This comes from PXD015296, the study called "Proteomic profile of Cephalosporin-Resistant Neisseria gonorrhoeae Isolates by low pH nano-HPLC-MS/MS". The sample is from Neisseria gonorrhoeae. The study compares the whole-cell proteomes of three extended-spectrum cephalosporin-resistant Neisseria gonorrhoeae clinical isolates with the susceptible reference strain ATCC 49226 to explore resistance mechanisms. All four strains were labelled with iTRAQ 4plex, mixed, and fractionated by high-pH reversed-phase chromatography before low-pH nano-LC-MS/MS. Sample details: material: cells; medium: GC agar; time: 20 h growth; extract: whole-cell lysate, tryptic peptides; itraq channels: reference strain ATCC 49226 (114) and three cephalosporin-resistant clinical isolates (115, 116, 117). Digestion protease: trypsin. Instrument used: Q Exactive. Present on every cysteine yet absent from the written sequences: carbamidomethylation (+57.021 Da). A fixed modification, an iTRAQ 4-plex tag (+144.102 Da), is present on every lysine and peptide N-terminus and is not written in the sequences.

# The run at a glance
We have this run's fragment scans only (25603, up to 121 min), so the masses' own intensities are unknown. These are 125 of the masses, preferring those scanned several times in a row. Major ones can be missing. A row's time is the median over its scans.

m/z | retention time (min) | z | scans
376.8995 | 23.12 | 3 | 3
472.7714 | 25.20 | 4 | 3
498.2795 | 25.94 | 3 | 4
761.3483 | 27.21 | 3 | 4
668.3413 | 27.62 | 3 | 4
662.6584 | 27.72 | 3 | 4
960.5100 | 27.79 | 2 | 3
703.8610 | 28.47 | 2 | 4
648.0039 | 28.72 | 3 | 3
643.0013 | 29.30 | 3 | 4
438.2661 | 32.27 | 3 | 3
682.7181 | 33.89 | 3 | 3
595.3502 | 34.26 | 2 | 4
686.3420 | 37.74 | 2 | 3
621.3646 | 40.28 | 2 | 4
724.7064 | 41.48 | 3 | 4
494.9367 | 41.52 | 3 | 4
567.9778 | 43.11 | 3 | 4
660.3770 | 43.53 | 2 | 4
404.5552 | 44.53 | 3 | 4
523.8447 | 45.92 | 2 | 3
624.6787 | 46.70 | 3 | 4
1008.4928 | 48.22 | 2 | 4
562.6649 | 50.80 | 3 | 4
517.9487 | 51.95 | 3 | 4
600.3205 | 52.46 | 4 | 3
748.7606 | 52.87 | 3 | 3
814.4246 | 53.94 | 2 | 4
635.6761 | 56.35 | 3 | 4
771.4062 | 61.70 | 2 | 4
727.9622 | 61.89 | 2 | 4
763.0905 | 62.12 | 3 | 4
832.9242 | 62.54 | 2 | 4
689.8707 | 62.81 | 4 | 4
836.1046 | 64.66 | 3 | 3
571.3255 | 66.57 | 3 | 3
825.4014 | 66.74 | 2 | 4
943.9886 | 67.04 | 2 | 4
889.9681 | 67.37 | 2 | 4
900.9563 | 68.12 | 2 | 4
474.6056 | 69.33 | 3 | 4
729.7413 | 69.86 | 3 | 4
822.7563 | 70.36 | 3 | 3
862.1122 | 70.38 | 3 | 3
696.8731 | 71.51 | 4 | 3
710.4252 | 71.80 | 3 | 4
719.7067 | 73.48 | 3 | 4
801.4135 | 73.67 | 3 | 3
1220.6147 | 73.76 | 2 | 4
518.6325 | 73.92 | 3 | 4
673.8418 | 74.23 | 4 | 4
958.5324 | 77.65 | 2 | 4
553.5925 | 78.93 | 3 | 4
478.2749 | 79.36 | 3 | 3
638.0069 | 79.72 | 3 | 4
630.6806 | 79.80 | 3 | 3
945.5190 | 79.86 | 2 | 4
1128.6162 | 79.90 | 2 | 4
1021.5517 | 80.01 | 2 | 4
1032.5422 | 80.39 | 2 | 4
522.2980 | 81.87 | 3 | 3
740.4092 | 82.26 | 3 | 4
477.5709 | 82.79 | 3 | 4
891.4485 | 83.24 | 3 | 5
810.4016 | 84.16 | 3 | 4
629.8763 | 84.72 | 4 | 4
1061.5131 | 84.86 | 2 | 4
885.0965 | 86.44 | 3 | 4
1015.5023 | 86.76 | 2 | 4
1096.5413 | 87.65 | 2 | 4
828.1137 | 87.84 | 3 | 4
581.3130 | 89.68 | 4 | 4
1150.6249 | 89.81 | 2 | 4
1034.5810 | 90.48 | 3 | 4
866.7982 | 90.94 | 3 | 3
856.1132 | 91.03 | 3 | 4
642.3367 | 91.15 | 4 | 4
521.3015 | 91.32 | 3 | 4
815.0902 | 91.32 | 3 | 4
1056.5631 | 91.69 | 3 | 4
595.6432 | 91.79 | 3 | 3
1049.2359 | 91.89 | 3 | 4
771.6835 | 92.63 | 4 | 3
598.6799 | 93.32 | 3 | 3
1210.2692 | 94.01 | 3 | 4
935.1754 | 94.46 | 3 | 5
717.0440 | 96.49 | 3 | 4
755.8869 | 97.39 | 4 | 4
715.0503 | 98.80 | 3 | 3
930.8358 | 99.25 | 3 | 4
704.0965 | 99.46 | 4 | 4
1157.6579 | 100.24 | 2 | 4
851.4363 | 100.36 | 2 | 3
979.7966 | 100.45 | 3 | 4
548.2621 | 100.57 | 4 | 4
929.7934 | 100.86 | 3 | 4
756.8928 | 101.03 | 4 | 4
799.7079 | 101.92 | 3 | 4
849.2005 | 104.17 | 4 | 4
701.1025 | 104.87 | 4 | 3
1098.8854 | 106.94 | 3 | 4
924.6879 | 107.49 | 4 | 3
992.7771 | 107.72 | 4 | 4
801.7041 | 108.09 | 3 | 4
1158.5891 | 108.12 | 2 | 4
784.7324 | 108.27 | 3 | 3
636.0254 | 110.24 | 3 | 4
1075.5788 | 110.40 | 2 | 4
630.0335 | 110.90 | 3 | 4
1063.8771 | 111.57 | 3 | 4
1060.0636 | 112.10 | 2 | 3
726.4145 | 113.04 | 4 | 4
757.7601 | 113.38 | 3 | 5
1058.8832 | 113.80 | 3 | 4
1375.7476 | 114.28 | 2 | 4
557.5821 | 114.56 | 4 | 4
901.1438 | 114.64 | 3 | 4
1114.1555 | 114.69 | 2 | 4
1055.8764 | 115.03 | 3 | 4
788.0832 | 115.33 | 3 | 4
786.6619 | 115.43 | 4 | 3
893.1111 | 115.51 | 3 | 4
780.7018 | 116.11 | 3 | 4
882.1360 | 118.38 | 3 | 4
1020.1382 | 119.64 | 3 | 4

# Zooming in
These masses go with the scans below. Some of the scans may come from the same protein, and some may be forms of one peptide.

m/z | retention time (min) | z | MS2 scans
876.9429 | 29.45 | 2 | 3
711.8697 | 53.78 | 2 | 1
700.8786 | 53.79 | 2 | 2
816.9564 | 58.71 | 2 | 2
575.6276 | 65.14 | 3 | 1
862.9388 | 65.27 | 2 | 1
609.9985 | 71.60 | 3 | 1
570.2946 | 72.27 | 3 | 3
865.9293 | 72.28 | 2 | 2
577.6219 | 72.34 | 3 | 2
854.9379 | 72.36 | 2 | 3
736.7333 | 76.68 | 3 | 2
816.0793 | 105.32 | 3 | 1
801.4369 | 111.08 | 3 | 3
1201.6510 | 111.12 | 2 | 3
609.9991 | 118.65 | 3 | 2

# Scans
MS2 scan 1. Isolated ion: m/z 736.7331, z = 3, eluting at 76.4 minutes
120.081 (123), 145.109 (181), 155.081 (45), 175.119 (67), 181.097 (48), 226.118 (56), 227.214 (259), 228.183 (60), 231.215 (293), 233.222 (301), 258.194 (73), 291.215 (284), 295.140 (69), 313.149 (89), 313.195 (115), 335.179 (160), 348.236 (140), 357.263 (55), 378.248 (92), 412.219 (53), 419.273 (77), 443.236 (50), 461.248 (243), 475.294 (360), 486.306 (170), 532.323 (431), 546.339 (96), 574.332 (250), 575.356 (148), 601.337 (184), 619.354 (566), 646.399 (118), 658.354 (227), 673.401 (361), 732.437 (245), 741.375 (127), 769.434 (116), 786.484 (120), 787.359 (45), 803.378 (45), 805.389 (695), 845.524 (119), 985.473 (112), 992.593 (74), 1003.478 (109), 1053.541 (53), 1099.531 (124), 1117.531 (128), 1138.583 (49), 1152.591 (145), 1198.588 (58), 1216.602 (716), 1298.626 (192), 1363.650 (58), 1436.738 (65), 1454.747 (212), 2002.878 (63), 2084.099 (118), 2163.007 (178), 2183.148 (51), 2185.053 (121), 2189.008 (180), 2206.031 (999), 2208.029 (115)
Peptide call: LVEN[Deamidated]GM[Oxidation]PTNVFLISGPSK
Confidence: confident, 99%
From: Lactate utilization protein C (E8M63_10825, A0A1D3G686)
What each peak is:
* 120.081 = F immonium
* 145.109 = tag ion
* 155.081 = GP internal
* 258.194 = b1
* 291.215 = y1
* 295.140 = PTN-H2O internal
* 313.149 = PTN internal
* 357.263 = b2
* 378.248 = y2
* 412.219 = PTNV internal
* 475.294 = y3
* 486.306 = b3
* 532.323 = y4
* 546.339 = y9²⁺
* 601.337 = b4
* 619.354 = y5
* 658.354 = b5
* 732.437 = y6
* 805.389 = b6
* 845.524 = y7
* 985.473 = b8-H2O
* 992.593 = y8
* 1003.478 = b8
* 1053.541 = b9-CH4SO
* 1099.531 = b9-H2O
* 1117.531 = b9
* 1198.588 = b10-H2O
* 1216.602 = b10

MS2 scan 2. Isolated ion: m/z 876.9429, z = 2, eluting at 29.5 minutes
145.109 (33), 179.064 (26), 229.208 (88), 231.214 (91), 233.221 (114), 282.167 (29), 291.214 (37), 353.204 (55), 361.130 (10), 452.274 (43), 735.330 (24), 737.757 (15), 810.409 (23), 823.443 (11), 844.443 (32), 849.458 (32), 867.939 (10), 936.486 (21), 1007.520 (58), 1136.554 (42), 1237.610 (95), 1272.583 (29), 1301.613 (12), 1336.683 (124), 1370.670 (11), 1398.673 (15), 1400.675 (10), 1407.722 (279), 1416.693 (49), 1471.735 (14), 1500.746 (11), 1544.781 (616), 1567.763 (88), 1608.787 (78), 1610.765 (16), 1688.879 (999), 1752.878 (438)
Peptide call: not identified

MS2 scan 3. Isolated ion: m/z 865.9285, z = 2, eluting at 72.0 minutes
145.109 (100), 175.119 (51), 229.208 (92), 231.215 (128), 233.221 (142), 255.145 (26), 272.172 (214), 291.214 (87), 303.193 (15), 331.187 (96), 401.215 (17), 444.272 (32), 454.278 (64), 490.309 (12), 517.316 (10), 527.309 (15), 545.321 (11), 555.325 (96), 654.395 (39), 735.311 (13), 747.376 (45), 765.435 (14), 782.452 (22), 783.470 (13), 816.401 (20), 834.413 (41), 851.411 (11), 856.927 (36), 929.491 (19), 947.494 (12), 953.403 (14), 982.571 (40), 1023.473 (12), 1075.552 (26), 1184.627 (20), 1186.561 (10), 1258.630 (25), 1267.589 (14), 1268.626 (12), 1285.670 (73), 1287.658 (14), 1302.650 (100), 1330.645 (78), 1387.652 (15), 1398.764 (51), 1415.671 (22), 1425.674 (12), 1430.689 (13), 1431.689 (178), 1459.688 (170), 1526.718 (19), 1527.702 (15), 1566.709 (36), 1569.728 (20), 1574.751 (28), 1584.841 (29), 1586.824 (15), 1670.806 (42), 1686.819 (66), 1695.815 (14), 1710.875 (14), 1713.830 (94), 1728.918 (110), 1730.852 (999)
Peptide call: TGTLMLFSSPEEPR plus a sodium ion in place of a proton (+21.982 Da), site not determined
Confidence: tentative, 40%
From: Lactate utilization protein C (E8M63_10825, A0A1D3G686), if the peptide is right
What each peak is:
* 145.109 = tag ion
* 175.119 = y1
* 255.145 = y2-NH3
* 272.172 = y2
* 401.215 = y3
* 517.316 = b4
* 856.927 = parent-H2O²⁺
* 953.403 = y8-NH3
* 1302.650 = a11
* 1330.645 = b11
* 1431.689 = a12
* 1459.688 = b12
* 1730.852 = parent

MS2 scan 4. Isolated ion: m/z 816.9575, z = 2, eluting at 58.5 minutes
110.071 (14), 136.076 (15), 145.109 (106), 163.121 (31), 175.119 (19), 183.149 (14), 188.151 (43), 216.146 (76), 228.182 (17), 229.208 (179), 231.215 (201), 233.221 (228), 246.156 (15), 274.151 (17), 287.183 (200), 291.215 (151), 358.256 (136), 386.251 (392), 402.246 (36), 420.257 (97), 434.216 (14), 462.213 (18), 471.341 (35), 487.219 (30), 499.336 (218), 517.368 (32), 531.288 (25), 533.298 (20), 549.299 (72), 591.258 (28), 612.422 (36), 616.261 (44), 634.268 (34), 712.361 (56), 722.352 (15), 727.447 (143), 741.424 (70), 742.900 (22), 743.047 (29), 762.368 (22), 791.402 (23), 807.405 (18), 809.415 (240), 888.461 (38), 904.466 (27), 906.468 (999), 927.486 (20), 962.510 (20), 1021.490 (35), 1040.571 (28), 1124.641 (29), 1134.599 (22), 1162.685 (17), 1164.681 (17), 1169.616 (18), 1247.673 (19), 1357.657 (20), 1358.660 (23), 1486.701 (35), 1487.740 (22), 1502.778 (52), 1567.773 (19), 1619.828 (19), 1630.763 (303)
Peptide call: AAVLIDPPYEEK
Confidence: confident, 99%
From: Ribosomal RNA large subunit methyltransferase J (rlmJ, Q5F8C6)
What each peak is:
* 136.076 = Y immonium
* 145.109 = tag ion
* 188.151 = a1
* 216.146 = b1
* 287.183 = b2
* 291.215 = y1
* 358.256 = a3
* 386.251 = b3
* 402.246 = y2-H2O
* 420.257 = y2
* 471.341 = a4
* 487.219 = PPYE internal
* 499.336 = b4
* 531.288 = y3-H2O
* 549.299 = y3
* 612.422 = b5
* 616.261 = PPYEE internal
* 712.361 = y4
* 727.447 = b6
* 791.402 = y5-H2O
* 809.415 = y5
* 888.461 = y6-H2O
* 906.468 = y6
* 1021.490 = y7
* 1247.673 = y9

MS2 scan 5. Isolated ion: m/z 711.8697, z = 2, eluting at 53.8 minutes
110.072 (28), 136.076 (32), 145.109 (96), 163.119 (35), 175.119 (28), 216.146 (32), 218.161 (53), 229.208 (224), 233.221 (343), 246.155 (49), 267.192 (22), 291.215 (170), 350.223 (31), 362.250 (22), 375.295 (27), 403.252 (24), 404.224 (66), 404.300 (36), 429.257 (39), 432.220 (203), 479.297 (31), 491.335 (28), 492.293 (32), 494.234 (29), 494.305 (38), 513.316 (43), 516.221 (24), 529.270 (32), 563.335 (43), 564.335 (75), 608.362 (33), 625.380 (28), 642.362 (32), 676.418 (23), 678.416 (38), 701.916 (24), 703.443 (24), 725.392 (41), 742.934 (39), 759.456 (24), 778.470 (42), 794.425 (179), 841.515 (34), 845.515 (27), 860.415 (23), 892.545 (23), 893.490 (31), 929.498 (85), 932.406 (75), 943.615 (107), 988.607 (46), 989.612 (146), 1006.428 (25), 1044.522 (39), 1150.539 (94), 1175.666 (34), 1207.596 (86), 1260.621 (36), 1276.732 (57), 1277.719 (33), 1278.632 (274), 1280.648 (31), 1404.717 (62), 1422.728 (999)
Peptide call: AYDTLSDLSK + a sodium ion in place of a proton (+21.982 Da) (site open)
Confidence: tentative, 40%
From: DnaJ-family protein (NCTC11421_02012, A0A378W057), if the peptide is right
What each peak is:
* 136.076 = Y immonium
* 145.109 = tag ion
* 216.146 = b1
* 291.215 = y1
* 491.335 = y3
* 494.234 = b3
* 929.498 = y7
* 932.406 = b7
* 1044.522 = y8
* 1207.596 = y9
* 1422.728 = parent

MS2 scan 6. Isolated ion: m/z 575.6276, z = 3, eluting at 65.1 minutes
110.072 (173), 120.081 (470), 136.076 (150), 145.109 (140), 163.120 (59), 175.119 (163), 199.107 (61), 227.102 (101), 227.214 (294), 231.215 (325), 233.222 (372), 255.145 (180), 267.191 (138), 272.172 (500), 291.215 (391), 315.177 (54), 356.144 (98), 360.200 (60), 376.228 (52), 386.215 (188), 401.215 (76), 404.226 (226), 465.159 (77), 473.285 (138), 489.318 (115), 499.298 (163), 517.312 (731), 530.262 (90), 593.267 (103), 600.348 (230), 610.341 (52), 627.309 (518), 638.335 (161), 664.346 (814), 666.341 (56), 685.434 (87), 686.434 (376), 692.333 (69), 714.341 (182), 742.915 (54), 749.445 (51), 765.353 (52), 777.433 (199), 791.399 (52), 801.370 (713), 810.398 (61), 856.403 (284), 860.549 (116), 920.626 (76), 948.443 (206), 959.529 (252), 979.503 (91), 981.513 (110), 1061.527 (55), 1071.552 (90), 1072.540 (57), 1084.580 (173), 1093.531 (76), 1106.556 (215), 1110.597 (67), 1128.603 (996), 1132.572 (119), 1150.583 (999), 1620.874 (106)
Peptide call: TGTLM[Oxidation]LFSSPEEPR
Confidence: confident, 99%
From: Lactate utilization protein C (E8M63_10825, A0A1D3G686)
What each peak is:
* 120.081 = F immonium
* 145.109 = tag ion
* 175.119 = y1
* 199.107 = PE-CO internal
* 227.102 = PE internal
* 255.145 = y2-NH3
* 272.172 = y2
* 356.144 = PEE internal
* 376.228 = a3
* 386.215 = b3-H2O
* 401.215 = y3
* 404.226 = b3
* 489.318 = a4
* 499.298 = b4-H2O
* 517.312 = b4
* 530.262 = y4
* 600.348 = b5-CH4SO
* 627.309 = y5
* 664.346 = b5
* 714.341 = y6
* 777.433 = b6
* 801.370 = y7
* 948.443 = y8
* 1061.527 = y9

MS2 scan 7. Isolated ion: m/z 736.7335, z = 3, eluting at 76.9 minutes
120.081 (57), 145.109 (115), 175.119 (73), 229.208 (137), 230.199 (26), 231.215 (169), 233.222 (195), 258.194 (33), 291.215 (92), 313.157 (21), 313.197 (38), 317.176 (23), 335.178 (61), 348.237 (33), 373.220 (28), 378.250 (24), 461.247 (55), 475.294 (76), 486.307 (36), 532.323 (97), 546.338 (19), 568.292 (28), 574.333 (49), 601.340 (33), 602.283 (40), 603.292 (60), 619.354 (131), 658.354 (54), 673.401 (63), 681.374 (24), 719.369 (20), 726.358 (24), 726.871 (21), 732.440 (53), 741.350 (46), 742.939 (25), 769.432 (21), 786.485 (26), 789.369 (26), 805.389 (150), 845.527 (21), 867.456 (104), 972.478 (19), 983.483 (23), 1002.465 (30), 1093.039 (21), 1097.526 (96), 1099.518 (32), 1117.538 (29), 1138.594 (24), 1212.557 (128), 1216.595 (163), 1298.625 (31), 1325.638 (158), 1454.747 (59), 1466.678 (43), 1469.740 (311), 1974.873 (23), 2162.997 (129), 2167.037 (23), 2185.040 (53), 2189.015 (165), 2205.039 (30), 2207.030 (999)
The same precursor as scan 1. The peaks in common include scan 1's y1, y2, y3, y4, y5, y6, y7 and y9²⁺.
Peptide call: LVEN[Deamidated]GM[Oxidation]PTNVFLISGPSK
Confidence: confident, 98%
From: Lactate utilization protein C (E8M63_10825, A0A1D3G686)
What each peak is:
* 120.081 = F immonium
* 145.109 = tag ion
* 230.199 = a1
* 258.194 = b1
* 291.215 = y1
* 378.250 = y2
* 475.294 = y3
* 486.307 = b3
* 532.323 = y4
* 546.338 = y9²⁺
* 601.340 = b4
* 619.354 = y5
* 658.354 = b5
* 732.440 = y6
* 805.389 = b6
* 845.527 = y7
* 1099.518 = b9-H2O
* 1117.538 = b9
* 1216.595 = b10

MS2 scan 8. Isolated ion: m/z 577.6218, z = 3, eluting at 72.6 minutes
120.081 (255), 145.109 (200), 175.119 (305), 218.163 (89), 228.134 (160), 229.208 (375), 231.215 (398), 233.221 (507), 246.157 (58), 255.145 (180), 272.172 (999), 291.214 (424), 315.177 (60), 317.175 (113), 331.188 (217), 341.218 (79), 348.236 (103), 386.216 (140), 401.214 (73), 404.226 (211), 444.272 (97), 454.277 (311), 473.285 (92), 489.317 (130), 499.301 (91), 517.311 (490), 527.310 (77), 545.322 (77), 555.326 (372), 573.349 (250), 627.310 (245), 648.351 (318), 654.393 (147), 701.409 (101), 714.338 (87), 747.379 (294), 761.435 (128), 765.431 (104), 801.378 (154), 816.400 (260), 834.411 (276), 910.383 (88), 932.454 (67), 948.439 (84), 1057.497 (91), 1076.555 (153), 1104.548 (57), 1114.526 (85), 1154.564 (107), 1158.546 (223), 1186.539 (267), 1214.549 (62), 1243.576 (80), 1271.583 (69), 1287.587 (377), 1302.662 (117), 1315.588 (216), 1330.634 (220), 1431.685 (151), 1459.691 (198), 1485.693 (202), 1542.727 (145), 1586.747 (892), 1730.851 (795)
Peptide call: no reliable match

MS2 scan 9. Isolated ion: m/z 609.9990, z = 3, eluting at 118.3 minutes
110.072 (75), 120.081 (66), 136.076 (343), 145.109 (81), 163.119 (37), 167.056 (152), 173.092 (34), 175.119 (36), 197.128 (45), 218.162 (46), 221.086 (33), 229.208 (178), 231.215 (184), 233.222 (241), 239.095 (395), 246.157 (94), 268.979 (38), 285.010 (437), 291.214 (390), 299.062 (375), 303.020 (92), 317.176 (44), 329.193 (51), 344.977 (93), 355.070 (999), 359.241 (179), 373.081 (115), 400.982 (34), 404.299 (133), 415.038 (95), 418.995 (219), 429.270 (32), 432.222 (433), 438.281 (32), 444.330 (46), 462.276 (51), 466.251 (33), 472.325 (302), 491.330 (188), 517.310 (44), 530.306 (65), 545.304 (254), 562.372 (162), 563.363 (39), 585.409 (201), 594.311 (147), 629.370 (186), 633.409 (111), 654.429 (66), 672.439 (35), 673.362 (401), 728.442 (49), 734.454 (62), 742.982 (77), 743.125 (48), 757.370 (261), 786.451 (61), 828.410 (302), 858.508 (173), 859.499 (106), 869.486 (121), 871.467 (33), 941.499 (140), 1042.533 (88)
Peptide call: TADIQLTLAYGAHGPR
Confidence: confident, 99%
From: Lactate utilization protein C (E8M63_10825, A0A1D3G686)
What each peak is:
* 110.072 = H immonium
* 136.076 = Y immonium
* 145.109 = tag ion
* 175.119 = y1
* 218.162 = a1
* 246.157 = b1
* 329.193 = y3
* 432.222 = b3
* 466.251 = y4
* 517.310 = a4
* 545.304 = b4
* 594.311 = y6
* 673.362 = b5
* 757.370 = y7
* 786.451 = b6
* 828.410 = y8
* 869.486 = b7-H2O
* 941.499 = y9
* 1042.533 = y10
Looks chimeric with: TIILSEGYATAASIK (3+), giving y1 291.214, b2 359.241, y2 404.299, b3 472.325, y3 491.330, b4 585.409, y5 633.409, b5 672.439, y6 734.454, b7 858.508

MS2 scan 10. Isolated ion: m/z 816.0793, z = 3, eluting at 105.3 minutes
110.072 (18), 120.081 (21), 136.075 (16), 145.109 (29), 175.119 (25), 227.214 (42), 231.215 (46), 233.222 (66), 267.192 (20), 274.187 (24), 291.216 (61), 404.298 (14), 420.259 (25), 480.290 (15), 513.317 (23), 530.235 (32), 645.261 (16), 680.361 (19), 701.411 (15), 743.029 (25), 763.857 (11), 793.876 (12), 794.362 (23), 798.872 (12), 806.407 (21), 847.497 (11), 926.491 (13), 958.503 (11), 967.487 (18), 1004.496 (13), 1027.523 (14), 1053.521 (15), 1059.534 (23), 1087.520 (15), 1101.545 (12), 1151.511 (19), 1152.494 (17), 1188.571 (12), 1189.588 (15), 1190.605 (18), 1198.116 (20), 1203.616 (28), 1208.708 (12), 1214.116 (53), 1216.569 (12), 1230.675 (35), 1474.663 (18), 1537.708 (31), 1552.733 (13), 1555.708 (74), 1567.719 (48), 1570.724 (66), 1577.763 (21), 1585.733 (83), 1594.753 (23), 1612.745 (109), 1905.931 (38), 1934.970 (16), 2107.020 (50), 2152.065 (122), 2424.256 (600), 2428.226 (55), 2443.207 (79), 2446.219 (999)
Peptide call: unidentified

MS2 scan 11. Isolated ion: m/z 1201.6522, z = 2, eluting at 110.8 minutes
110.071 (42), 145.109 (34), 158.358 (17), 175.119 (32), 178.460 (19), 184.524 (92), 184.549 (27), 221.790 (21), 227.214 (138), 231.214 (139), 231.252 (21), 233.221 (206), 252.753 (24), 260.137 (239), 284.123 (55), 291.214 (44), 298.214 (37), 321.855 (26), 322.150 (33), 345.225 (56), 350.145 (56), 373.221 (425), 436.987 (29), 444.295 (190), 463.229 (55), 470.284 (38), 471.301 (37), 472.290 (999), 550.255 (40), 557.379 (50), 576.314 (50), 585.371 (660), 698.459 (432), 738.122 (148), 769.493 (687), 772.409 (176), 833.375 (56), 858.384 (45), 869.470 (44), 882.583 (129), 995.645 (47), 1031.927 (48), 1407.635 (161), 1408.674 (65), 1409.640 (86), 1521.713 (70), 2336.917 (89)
Peptide call: DLVILAILPDHISPADLEENA
Confidence: fairly confident, 90%
From: Lactate utilization protein C (E8M63_10825, A0A1D3G686)
What each peak is:
* 110.071 = H immonium
* 145.109 = tag ion
* 260.137 = b1
* 284.123 = PAD internal
* 298.214 = ILA internal
* 345.225 = a2
* 350.145 = PDH internal
* 373.221 = b2
* 444.295 = a3
* 463.229 = LPDH internal
* 472.290 = b3
* 557.379 = a4
* 585.371 = b4
* 698.459 = b5
* 769.493 = b6
* 858.384 = y8
* 882.583 = b7
* 1407.635 = y13

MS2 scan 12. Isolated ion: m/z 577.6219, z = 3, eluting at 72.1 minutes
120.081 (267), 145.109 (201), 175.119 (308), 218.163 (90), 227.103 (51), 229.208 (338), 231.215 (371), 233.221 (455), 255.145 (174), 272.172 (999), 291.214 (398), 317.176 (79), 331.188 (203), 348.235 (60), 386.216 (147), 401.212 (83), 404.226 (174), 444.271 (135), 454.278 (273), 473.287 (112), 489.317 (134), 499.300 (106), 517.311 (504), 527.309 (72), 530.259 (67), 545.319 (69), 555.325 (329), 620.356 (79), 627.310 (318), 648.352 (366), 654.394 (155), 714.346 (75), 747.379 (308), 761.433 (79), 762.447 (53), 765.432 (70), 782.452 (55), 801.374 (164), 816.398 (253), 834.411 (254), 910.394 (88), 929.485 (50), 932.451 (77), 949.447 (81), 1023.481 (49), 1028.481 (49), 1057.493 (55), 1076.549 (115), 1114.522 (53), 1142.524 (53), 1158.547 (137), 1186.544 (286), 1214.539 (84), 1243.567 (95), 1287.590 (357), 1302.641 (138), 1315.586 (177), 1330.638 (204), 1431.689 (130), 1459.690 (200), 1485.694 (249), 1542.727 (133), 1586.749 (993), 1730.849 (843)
Peptide call: no peptide assigned

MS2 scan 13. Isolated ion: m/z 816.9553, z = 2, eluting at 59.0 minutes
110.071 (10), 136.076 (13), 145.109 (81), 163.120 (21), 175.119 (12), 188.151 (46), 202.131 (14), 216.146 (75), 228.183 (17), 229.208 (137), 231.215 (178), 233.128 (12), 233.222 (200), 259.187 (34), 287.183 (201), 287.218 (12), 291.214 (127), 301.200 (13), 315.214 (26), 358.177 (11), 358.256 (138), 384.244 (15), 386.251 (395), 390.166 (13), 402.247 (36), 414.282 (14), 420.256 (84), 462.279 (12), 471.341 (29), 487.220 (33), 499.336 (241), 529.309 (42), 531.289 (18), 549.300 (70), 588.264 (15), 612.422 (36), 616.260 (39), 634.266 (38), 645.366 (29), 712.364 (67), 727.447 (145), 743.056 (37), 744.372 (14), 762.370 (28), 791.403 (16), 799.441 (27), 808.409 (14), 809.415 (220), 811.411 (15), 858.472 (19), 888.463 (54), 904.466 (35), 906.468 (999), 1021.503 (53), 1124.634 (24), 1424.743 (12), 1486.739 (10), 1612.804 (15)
The same precursor as scan 4. Recurring here: that scan's b6, y1, y2, y3, y4, y5, y6 and y7.
Peptide call: AAVLIDPPYEEK
Confidence: confident, 99%
From: Ribosomal RNA large subunit methyltransferase J (rlmJ, Q5F8C6)
What each peak is:
* 136.076 = Y immonium
* 145.109 = tag ion
* 188.151 = a1
* 216.146 = b1
* 259.187 = a2
* 287.183 = b2
* 291.214 = y1
* 358.177 = PPY internal
* 358.256 = a3
* 386.251 = b3
* 390.166 = PYE internal
* 402.247 = y2-H2O
* 420.256 = y2
* 471.341 = a4
* 487.220 = PPYE internal
* 499.336 = b4
* 531.289 = y3-H2O
* 549.300 = y3
* 612.422 = b5
* 616.260 = PPYEE internal
* 712.364 = y4
* 727.447 = b6
* 791.403 = y5-H2O
* 809.415 = y5
* 888.463 = y6-H2O
* 906.468 = y6
* 1021.503 = y7

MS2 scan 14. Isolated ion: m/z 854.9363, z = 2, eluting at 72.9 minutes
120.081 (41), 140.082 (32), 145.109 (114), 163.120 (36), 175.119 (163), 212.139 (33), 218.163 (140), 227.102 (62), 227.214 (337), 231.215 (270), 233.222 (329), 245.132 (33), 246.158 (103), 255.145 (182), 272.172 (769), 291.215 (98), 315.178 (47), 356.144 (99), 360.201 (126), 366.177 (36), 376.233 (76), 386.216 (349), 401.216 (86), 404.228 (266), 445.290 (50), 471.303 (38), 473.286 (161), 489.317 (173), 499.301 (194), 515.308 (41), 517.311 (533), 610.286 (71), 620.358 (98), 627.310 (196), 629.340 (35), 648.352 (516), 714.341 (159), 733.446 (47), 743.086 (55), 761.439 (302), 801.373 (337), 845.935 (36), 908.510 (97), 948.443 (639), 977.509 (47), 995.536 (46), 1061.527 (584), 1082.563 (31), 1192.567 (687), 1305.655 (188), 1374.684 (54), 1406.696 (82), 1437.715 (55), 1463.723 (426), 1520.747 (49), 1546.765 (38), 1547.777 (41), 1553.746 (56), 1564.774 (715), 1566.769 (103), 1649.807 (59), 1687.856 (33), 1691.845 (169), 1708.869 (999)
Compared with scan 6, this peptide measures about 16.00 Da lighter. Shared peaks include scan 6's y1, y2, y3, y5, y6, y7, y8 and y9. Shifted by that mass: scan 6's b5 to 648.352, b6 to 761.439.
Peptide call: TGTLMLFSSPEEPR
Confidence: confident, 99%
From: Lactate utilization protein C (E8M63_10825, A0A1D3G686)
What each peak is:
* 120.081 = F immonium
* 145.109 = tag ion
* 175.119 = y1
* 218.163 = a1
* 227.102 = PE internal
* 245.132 = LM internal
* 246.158 = b1
* 255.145 = y2-NH3
* 272.172 = y2
* 356.144 = PEE internal
* 376.233 = a3
* 386.216 = b3-H2O
* 401.216 = y3
* 404.228 = b3
* 489.317 = a4
* 499.301 = b4-H2O
* 517.311 = b4
* 610.286 = y5-NH3
* 620.358 = a5
* 627.310 = y5
* 648.352 = b5
* 714.341 = y6
* 733.446 = a6
* 761.439 = b6
* 801.373 = y7
* 845.935 = parent-H2O²⁺
* 908.510 = b7
* 948.443 = y8
* 995.536 = b8
* 1061.527 = y9
* 1082.563 = b9
* 1192.567 = y10
* 1305.655 = y11
* 1406.696 = y12
* 1437.715 = b12
* 1463.723 = y13
* 1708.869 = parent

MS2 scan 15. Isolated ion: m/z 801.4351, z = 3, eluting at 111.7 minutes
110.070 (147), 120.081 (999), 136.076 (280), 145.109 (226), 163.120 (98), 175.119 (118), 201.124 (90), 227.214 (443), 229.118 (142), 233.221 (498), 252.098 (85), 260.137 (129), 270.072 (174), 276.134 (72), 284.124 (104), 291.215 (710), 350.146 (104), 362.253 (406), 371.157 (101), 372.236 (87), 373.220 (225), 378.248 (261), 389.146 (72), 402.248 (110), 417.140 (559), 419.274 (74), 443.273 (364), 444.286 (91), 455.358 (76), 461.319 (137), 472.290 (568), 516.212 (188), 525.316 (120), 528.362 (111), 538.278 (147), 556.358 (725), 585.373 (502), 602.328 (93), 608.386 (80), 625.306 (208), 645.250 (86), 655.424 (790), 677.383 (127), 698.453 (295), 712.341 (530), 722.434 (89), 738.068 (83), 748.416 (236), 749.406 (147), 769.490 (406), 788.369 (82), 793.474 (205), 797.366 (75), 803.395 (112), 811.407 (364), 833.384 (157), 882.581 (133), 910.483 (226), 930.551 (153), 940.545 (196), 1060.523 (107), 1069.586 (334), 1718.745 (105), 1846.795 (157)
Same neutral mass as scan 11, in a different charge state. The peaks in common include that scan's b1, b2, b3, b4, b5, b6 and b7.
Peptide call: DLVILAILPDHISPADLEENA
Confidence: fairly confident, 90%
From: Lactate utilization protein C (E8M63_10825, A0A1D3G686)
What each peak is:
* 110.070 = H immonium
* 145.109 = tag ion
* 260.137 = b1
* 373.220 = b2
* 444.286 = a3
* 472.290 = b3
* 585.373 = b4
* 698.453 = b5
* 769.490 = b6
* 882.581 = b7

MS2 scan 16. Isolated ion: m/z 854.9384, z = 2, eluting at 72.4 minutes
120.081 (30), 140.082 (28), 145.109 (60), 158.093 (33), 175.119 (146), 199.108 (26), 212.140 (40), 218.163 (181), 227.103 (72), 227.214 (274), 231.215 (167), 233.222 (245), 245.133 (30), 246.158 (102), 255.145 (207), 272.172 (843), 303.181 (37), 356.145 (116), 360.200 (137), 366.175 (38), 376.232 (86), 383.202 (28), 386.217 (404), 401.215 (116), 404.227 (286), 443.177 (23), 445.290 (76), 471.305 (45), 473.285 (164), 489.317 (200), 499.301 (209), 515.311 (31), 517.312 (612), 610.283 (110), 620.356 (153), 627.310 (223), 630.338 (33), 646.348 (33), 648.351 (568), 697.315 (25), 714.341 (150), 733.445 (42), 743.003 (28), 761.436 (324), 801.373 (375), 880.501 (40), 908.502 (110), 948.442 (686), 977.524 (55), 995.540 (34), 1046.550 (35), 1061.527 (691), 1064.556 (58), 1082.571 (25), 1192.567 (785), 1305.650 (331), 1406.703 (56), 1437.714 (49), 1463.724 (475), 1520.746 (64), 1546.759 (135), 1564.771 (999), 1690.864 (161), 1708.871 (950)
Same precursor as scan 14. Shared peaks include that scan's y6, y7, y8, y9, y10, y11, y12 and y13.
Peptide call: TGTLMLFSSPEEPR
Confidence: confident, 99%
From: Lactate utilization protein C (E8M63_10825, A0A1D3G686)
What each peak is:
* 120.081 = F immonium
* 145.109 = tag ion
* 158.093 = y1-NH3
* 175.119 = y1
* 199.108 = PE-CO internal
* 218.163 = a1
* 227.103 = PE internal
* 245.133 = LM internal
* 246.158 = b1
* 255.145 = y2-NH3
* 272.172 = y2
* 303.181 = b2
* 356.145 = PEE internal
* 376.232 = a3
* 383.202 = y3-H2O
* 386.217 = b3-H2O
* 401.215 = y3
* 404.227 = b3
* 443.177 = SPEE internal
* 489.317 = a4
* 499.301 = b4-H2O
* 517.312 = b4
* 610.283 = y5-NH3
* 620.356 = a5
* 627.310 = y5
* 630.338 = b5-H2O
* 648.351 = b5
* 697.315 = y6-NH3
* 714.341 = y6
* 733.445 = a6
* 761.436 = b6
* 801.373 = y7
* 908.502 = b7
* 948.442 = y8
* 977.524 = b8-H2O
* 995.540 = b8
* 1061.527 = y9
* 1064.556 = b9-H2O
* 1082.571 = b9
* 1192.567 = y10
* 1305.650 = y11
* 1406.703 = y12
* 1437.714 = b12
* 1463.724 = y13
* 1708.871 = parent

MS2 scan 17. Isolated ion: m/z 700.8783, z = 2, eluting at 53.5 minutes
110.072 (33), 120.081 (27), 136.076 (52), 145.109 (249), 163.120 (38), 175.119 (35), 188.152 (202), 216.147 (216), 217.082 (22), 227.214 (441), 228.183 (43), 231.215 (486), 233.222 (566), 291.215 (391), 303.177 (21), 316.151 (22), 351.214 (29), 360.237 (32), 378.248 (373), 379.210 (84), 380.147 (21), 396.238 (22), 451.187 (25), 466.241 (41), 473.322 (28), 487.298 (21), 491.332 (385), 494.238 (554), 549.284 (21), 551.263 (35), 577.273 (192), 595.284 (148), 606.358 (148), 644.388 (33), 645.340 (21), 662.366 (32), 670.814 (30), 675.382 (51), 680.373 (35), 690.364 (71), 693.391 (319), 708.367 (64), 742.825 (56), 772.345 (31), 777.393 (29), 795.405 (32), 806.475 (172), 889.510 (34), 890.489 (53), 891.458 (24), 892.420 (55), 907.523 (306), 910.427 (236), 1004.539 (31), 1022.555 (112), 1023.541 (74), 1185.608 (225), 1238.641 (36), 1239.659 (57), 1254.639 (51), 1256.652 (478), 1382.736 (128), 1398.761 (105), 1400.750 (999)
Peptide call: AYDTLSDLSK
Confidence: confident, 99%
From: DnaJ-family protein (NCTC11421_02012, A0A378W057)
What each peak is:
* 136.076 = Y immonium
* 145.109 = tag ion
* 188.152 = a1
* 216.147 = b1
* 217.082 = DT internal
* 291.215 = y1
* 316.151 = LSD internal
* 351.214 = a2
* 360.237 = y2-H2O
* 378.248 = y2
* 379.210 = b2
* 380.147 = YDT internal
* 466.241 = a3
* 473.322 = y3-H2O
* 491.332 = y3
* 494.238 = b3
* 577.273 = b4-H2O
* 595.284 = b4
* 606.358 = y4
* 675.382 = y5-H2O
* 680.373 = a5
* 690.364 = b5-H2O
* 693.391 = y5
* 708.367 = b5
* 777.393 = b6-H2O
* 795.405 = b6
* 806.475 = y6
* 889.510 = y7-H2O
* 890.489 = y7-NH3
* 892.420 = b7-H2O
* 907.523 = y7
* 910.427 = b7
* 1004.539 = y8-H2O
* 1022.555 = y8
* 1185.608 = y9
* 1400.750 = parent

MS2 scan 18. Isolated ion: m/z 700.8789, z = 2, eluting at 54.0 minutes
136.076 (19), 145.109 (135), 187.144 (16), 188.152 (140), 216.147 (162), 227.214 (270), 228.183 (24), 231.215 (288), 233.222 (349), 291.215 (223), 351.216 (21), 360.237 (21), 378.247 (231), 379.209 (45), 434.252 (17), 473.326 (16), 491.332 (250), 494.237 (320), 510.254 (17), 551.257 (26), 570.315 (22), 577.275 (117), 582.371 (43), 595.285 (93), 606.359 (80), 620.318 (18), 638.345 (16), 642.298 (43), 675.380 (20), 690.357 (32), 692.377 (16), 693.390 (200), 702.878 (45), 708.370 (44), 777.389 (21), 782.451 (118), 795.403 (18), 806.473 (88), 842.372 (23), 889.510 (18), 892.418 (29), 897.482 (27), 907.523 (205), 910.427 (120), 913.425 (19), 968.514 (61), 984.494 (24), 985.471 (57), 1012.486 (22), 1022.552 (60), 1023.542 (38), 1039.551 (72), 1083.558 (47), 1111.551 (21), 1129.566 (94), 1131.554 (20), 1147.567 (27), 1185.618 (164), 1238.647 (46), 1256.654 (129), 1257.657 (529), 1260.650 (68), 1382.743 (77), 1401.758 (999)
The same precursor as scan 17. The peaks in common include that scan's y2, y3, y4, y5, y6, y7, y8 and y9.
Peptide call: AYDTLSDLSK
Confidence: confident, 99%
From: DnaJ-family protein (NCTC11421_02012, A0A378W057)
What each peak is:
* 136.076 = Y immonium
* 145.109 = tag ion
* 188.152 = a1
* 216.147 = b1
* 291.215 = y1
* 351.216 = a2
* 360.237 = y2-H2O
* 378.247 = y2
* 379.209 = b2
* 473.326 = y3-H2O
* 491.332 = y3
* 494.237 = b3
* 577.275 = b4-H2O
* 595.285 = b4
* 606.359 = y4
* 675.380 = y5-H2O
* 690.357 = b5-H2O
* 693.390 = y5
* 708.370 = b5
* 777.389 = b6-H2O
* 795.403 = b6
* 806.473 = y6
* 889.510 = y7-H2O
* 892.418 = b7-H2O
* 907.523 = y7
* 910.427 = b7
* 1022.552 = y8
* 1185.618 = y9

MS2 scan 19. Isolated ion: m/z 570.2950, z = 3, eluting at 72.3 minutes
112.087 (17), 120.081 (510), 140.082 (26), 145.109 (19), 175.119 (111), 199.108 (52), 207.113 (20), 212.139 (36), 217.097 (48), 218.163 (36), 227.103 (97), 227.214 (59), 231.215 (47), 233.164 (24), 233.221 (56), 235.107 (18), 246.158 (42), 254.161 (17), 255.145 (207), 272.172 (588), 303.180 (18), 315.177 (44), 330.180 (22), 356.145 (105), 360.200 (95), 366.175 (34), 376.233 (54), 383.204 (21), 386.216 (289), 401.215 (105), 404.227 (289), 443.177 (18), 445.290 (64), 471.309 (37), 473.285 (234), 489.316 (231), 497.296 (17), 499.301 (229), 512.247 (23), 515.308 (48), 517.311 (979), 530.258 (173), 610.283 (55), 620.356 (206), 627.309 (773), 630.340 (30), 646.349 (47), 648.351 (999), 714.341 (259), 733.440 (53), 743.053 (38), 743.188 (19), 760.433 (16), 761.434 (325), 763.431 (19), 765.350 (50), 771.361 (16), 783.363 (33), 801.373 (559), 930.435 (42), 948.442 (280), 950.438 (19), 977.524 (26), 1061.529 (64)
The same neutral mass as scan 16, at another charge and at about the same time. Shared peaks include that scan's y1, y2, y3, y5, y6, y7, y8 and y9.
Peptide call: TGTLMLFSSPEEPR
Confidence: confident, 99%
From: Lactate utilization protein C (E8M63_10825, A0A1D3G686)
What each peak is:
* 112.087 = R-NH3 immonium
* 120.081 = F immonium
* 145.109 = tag ion
* 175.119 = y1
* 199.108 = PE-CO internal
* 207.113 = FS-CO internal
* 217.097 = FS-H2O internal
* 218.163 = a1
* 227.103 = PE internal
* 235.107 = FS internal
* 246.158 = b1
* 254.161 = y2-H2O
* 255.145 = y2-NH3
* 272.172 = y2
* 303.180 = b2
* 356.145 = PEE internal
* 376.233 = a3
* 383.204 = y3-H2O
* 386.216 = b3-H2O
* 401.215 = y3
* 404.227 = b3
* 443.177 = SPEE internal
* 489.316 = a4
* 499.301 = b4-H2O
* 512.247 = y4-H2O
* 517.311 = b4
* 530.258 = y4
* 610.283 = y5-NH3
* 620.356 = a5
* 627.309 = y5
* 630.340 = b5-H2O
* 648.351 = b5
* 714.341 = y6
* 733.440 = a6
* 761.434 = b6
* 783.363 = y7-H2O
* 801.373 = y7
* 930.435 = y8-H2O
* 948.442 = y8
* 977.524 = b8-H2O
* 1061.529 = y9

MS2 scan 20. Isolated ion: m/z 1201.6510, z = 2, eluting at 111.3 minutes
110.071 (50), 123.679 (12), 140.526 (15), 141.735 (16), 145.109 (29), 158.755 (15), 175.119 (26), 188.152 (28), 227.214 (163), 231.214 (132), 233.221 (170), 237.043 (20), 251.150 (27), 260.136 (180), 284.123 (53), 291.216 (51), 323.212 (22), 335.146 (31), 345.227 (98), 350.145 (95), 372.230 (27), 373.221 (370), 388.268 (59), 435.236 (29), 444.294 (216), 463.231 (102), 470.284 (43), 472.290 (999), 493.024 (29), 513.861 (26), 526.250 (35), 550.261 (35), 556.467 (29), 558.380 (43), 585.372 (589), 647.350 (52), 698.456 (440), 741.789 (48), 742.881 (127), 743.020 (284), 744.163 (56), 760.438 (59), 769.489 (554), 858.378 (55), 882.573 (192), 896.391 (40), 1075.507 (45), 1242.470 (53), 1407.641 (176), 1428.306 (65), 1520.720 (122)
The same precursor as scan 11. Recurring here: that scan's b2, b3, b4, b5, b6, b7, y8 and y13.
Peptide call: DLVILAILPDHISPADLEENA
Confidence: fairly confident, 90%
From: Lactate utilization protein C (E8M63_10825, A0A1D3G686)
What each peak is:
* 110.071 = H immonium
* 145.109 = tag ion
* 251.150 = HI internal
* 260.136 = b1
* 284.123 = PAD internal
* 345.227 = a2
* 350.145 = PDH internal
* 373.221 = b2
* 435.236 = HISP internal
* 444.294 = a3
* 463.231 = LPDH internal
* 472.290 = b3
* 526.250 = PADLE internal
* 550.261 = PDHIS internal
* 585.372 = b4
* 698.456 = b5
* 769.489 = b6
* 858.378 = y8
* 882.573 = b7
* 1407.641 = y13
* 1520.720 = y14

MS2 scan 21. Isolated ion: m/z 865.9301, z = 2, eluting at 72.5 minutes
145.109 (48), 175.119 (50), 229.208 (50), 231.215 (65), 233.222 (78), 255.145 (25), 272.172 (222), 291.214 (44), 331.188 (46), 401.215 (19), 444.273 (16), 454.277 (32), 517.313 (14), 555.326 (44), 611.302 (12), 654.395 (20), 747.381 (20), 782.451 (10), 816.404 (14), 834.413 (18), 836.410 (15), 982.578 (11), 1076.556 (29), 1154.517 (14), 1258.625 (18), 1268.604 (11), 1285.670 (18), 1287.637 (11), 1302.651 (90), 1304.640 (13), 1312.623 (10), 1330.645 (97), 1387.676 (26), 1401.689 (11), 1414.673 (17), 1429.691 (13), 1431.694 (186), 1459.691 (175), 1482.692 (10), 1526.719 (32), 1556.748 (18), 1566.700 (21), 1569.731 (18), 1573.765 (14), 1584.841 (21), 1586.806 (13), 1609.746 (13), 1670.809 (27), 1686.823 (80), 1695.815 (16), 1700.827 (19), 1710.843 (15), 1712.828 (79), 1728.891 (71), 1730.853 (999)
Peptide call: TGTLMLFSSPEEPR plus a sodium ion in place of a proton (+21.982 Da), site not determined
Confidence: tentative, 40%
From: Lactate utilization protein C (E8M63_10825, A0A1D3G686), if the peptide is right
What each peak is:
* 145.109 = tag ion
* 175.119 = y1
* 255.145 = y2-NH3
* 272.172 = y2
* 401.215 = y3
* 517.313 = b4
* 1302.651 = a11
* 1312.623 = b11-H2O
* 1330.645 = b11
* 1431.694 = a12
* 1459.691 = b12
* 1556.748 = b13
* 1730.853 = parent

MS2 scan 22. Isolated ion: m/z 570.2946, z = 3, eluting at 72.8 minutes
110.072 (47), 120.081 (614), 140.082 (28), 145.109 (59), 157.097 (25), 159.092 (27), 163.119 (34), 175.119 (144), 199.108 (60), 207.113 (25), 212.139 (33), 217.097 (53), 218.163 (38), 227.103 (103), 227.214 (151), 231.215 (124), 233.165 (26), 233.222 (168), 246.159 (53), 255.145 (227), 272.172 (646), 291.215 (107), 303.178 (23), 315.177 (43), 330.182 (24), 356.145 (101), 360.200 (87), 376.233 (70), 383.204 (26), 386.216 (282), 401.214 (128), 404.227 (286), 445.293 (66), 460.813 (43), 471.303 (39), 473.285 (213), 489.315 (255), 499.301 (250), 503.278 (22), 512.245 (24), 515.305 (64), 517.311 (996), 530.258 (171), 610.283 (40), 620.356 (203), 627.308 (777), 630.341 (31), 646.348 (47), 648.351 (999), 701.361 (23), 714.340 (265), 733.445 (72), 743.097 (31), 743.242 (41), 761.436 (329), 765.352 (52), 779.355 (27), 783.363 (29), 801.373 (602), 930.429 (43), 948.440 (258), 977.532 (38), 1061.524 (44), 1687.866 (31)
The same neutral mass as scan 16, at another charge and at about the same time. The peaks in common include that scan's y1, y2, y3, y5, y6, y7, y8 and y9.
Peptide call: TGTLMLFSSPEEPR
Confidence: confident, 99%
From: Lactate utilization protein C (E8M63_10825, A0A1D3G686)
What each peak is:
* 120.081 = F immonium
* 145.109 = tag ion
* 175.119 = y1
* 199.108 = PE-CO internal
* 218.163 = a1
* 227.103 = PE internal
* 246.159 = b1
* 255.145 = y2-NH3
* 272.172 = y2
* 303.178 = b2
* 356.145 = PEE internal
* 376.233 = a3
* 383.204 = y3-H2O
* 386.216 = b3-H2O
* 401.214 = y3
* 404.227 = b3
* 489.315 = a4
* 499.301 = b4-H2O
* 512.245 = y4-H2O
* 517.311 = b4
* 530.258 = y4
* 610.283 = y5-NH3
* 620.356 = a5
* 627.308 = y5
* 630.341 = b5-H2O
* 648.351 = b5
* 714.340 = y6
* 761.436 = b6
* 783.363 = y7-H2O
* 801.373 = y7
* 930.429 = y8-H2O
* 948.440 = y8
* 977.532 = b8-H2O
* 1061.524 = y9

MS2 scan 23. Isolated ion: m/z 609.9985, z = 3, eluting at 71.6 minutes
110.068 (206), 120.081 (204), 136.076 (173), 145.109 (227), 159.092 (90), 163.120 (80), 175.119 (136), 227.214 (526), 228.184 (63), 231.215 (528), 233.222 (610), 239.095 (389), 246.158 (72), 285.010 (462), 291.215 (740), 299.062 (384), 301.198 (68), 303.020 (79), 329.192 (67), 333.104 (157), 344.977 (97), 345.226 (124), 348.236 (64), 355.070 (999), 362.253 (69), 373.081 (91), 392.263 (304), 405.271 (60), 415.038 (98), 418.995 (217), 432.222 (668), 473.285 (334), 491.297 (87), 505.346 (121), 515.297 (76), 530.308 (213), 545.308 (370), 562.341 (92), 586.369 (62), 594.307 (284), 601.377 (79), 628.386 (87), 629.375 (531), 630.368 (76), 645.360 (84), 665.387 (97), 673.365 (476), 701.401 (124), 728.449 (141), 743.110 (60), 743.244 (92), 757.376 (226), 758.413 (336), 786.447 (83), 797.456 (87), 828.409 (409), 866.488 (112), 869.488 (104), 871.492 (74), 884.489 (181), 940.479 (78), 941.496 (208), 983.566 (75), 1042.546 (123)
Same precursor as scan 9, but 47 min earlier. The peaks in common include that scan's b6, y1, y3, y6, y7, y8, y9 and y10.
Peptide call: TADIQLTLAYGAHGPR
Confidence: confident, 99%
From: Lactate utilization protein C (E8M63_10825, A0A1D3G686)
What each peak is:
* 136.076 = Y immonium
* 145.109 = tag ion
* 175.119 = y1
* 246.158 = b1
* 329.192 = y3
* 432.222 = b3
* 545.308 = b4
* 594.307 = y6
* 673.365 = b5
* 757.376 = y7
* 786.447 = b6
* 828.409 = y8
* 869.488 = b7-H2O
* 941.496 = y9
* 983.566 = b8-NH3
* 1042.546 = y10

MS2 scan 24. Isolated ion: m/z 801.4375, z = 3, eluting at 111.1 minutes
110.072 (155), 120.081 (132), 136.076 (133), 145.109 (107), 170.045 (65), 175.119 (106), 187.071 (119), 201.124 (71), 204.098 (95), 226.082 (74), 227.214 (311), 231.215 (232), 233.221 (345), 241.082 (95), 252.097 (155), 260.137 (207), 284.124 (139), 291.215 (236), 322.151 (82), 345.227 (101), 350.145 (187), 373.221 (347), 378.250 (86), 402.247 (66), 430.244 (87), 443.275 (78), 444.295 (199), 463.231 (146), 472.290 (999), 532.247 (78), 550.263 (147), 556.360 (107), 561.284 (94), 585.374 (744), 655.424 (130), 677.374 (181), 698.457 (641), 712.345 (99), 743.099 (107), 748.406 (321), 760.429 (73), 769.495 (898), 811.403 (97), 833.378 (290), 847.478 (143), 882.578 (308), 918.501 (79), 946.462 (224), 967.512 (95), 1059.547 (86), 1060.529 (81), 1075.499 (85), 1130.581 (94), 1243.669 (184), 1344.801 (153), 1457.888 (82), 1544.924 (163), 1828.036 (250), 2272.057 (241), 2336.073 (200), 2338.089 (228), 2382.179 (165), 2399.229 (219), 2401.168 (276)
Same neutral mass as scan 11, at another charge and at about the same time. Shared peaks include that scan's b1, b2, b3, b4, b5, b6 and b7.
Peptide call: DLVILAILPDHISPADLEENA
Confidence: confident, 99%
From: Lactate utilization protein C (E8M63_10825, A0A1D3G686)
What each peak is:
* 110.072 = H immonium
* 145.109 = tag ion
* 187.071 = y2-NH3
* 201.124 = IS internal
* 204.098 = y2
* 260.137 = b1
* 284.124 = PAD internal
* 345.227 = a2
* 350.145 = PDH internal
* 373.221 = b2
* 444.295 = a3
* 463.231 = LPDH internal
* 472.290 = b3
* 550.263 = PDHIS internal
* 585.374 = b4
* 698.457 = b5
* 769.495 = b6
* 882.578 = b7
* 1344.801 = b11
* 1457.888 = b12
* 1544.924 = b13
* 1828.036 = b16

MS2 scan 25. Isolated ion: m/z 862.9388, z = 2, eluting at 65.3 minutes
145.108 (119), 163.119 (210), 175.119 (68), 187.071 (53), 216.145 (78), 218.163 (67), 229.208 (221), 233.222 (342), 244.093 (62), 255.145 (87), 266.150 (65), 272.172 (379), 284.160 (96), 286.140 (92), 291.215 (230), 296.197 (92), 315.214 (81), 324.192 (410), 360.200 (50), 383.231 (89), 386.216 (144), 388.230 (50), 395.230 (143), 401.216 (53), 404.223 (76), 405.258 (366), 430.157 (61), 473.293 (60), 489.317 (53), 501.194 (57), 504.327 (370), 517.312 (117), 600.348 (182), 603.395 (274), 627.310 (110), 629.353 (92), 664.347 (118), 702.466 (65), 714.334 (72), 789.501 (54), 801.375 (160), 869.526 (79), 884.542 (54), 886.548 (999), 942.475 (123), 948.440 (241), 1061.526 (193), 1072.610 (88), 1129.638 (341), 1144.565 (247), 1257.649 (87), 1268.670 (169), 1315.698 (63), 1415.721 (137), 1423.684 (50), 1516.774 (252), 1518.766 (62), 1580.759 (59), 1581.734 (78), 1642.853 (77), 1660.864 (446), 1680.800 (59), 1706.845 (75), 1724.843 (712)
Same neutral mass as scan 6, at another charge and at about the same time. The peaks in common include scan 6's b5, y1, y2, y3, y5, y7, y8 and y9.
Peptide call: TGTLM[Oxidation]LFSSPEEPR
Confidence: confident, 99%
From: Lactate utilization protein C (E8M63_10825, A0A1D3G686)
What each peak is:
* 145.108 = tag ion
* 175.119 = y1
* 218.163 = a1
* 255.145 = y2-NH3
* 272.172 = y2
* 386.216 = b3-H2O
* 401.216 = y3
* 404.223 = b3
* 489.317 = a4
* 517.312 = b4
* 600.348 = b5-CH4SO
* 627.310 = y5
* 664.347 = b5
* 801.375 = y7
* 948.440 = y8
* 1061.526 = y9
* 1144.565 = y10-CH4SO
* 1257.649 = y11-CH4SO
* 1415.721 = y13-CH4SO

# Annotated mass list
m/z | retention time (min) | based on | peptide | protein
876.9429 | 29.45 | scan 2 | unassigned | -
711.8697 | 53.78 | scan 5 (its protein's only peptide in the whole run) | AYDTLSDLSK plus a sodium ion in place of a proton (+21.982 Da), site not determined (only a guess) | DnaJ-family protein (A0A378W057), if the peptide is right (rests on one peptide)
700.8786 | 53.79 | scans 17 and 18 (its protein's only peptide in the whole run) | AYDTLSDLSK | DnaJ-family protein (A0A378W057) (rests on one peptide)
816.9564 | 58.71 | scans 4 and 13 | AAVLIDPPYEEK | rlmJ
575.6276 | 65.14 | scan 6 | TGTLM[Oxidation]LFSSPEEPR | Lactate utilization protein C (A0A1D3G686)
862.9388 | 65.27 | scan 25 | TGTLM[Oxidation]LFSSPEEPR | Lactate utilization protein C (A0A1D3G686)
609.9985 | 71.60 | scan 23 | TADIQLTLAYGAHGPR | Lactate utilization protein C (A0A1D3G686)
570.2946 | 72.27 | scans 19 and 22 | TGTLMLFSSPEEPR | Lactate utilization protein C (A0A1D3G686)
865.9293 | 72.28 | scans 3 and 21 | TGTLMLFSSPEEPR and a sodium ion in place of a proton (+21.982 Da), position not fixed by the fragments (only a guess) | Lactate utilization protein C (A0A1D3G686), if the peptide is right
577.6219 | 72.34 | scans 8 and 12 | unassigned | -
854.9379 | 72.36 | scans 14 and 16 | TGTLMLFSSPEEPR | Lactate utilization protein C (A0A1D3G686)
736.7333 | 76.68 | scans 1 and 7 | LVEN[Deamidated]GM[Oxidation]PTNVFLISGPSK | Lactate utilization protein C (A0A1D3G686)
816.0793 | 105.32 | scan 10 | unassigned | -
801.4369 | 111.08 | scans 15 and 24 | DLVILAILPDHISPADLEENA | Lactate utilization protein C (A0A1D3G686)
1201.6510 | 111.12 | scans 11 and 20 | DLVILAILPDHISPADLEENA | Lactate utilization protein C (A0A1D3G686)
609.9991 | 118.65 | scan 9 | TADIQLTLAYGAHGPR | Lactate utilization protein C (A0A1D3G686)

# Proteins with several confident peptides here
- Scans 1, 6, 7, 9, 11, 14, 15, 16, 19, 20, 22, 23, 24 and 25: 4 peptides of Lactate utilization protein C (E8M63_10825, A0A1D3G686). These scans cover residues 135-148 and 179-233 of its 233 residues. Scans 3 and 21 may belong here too.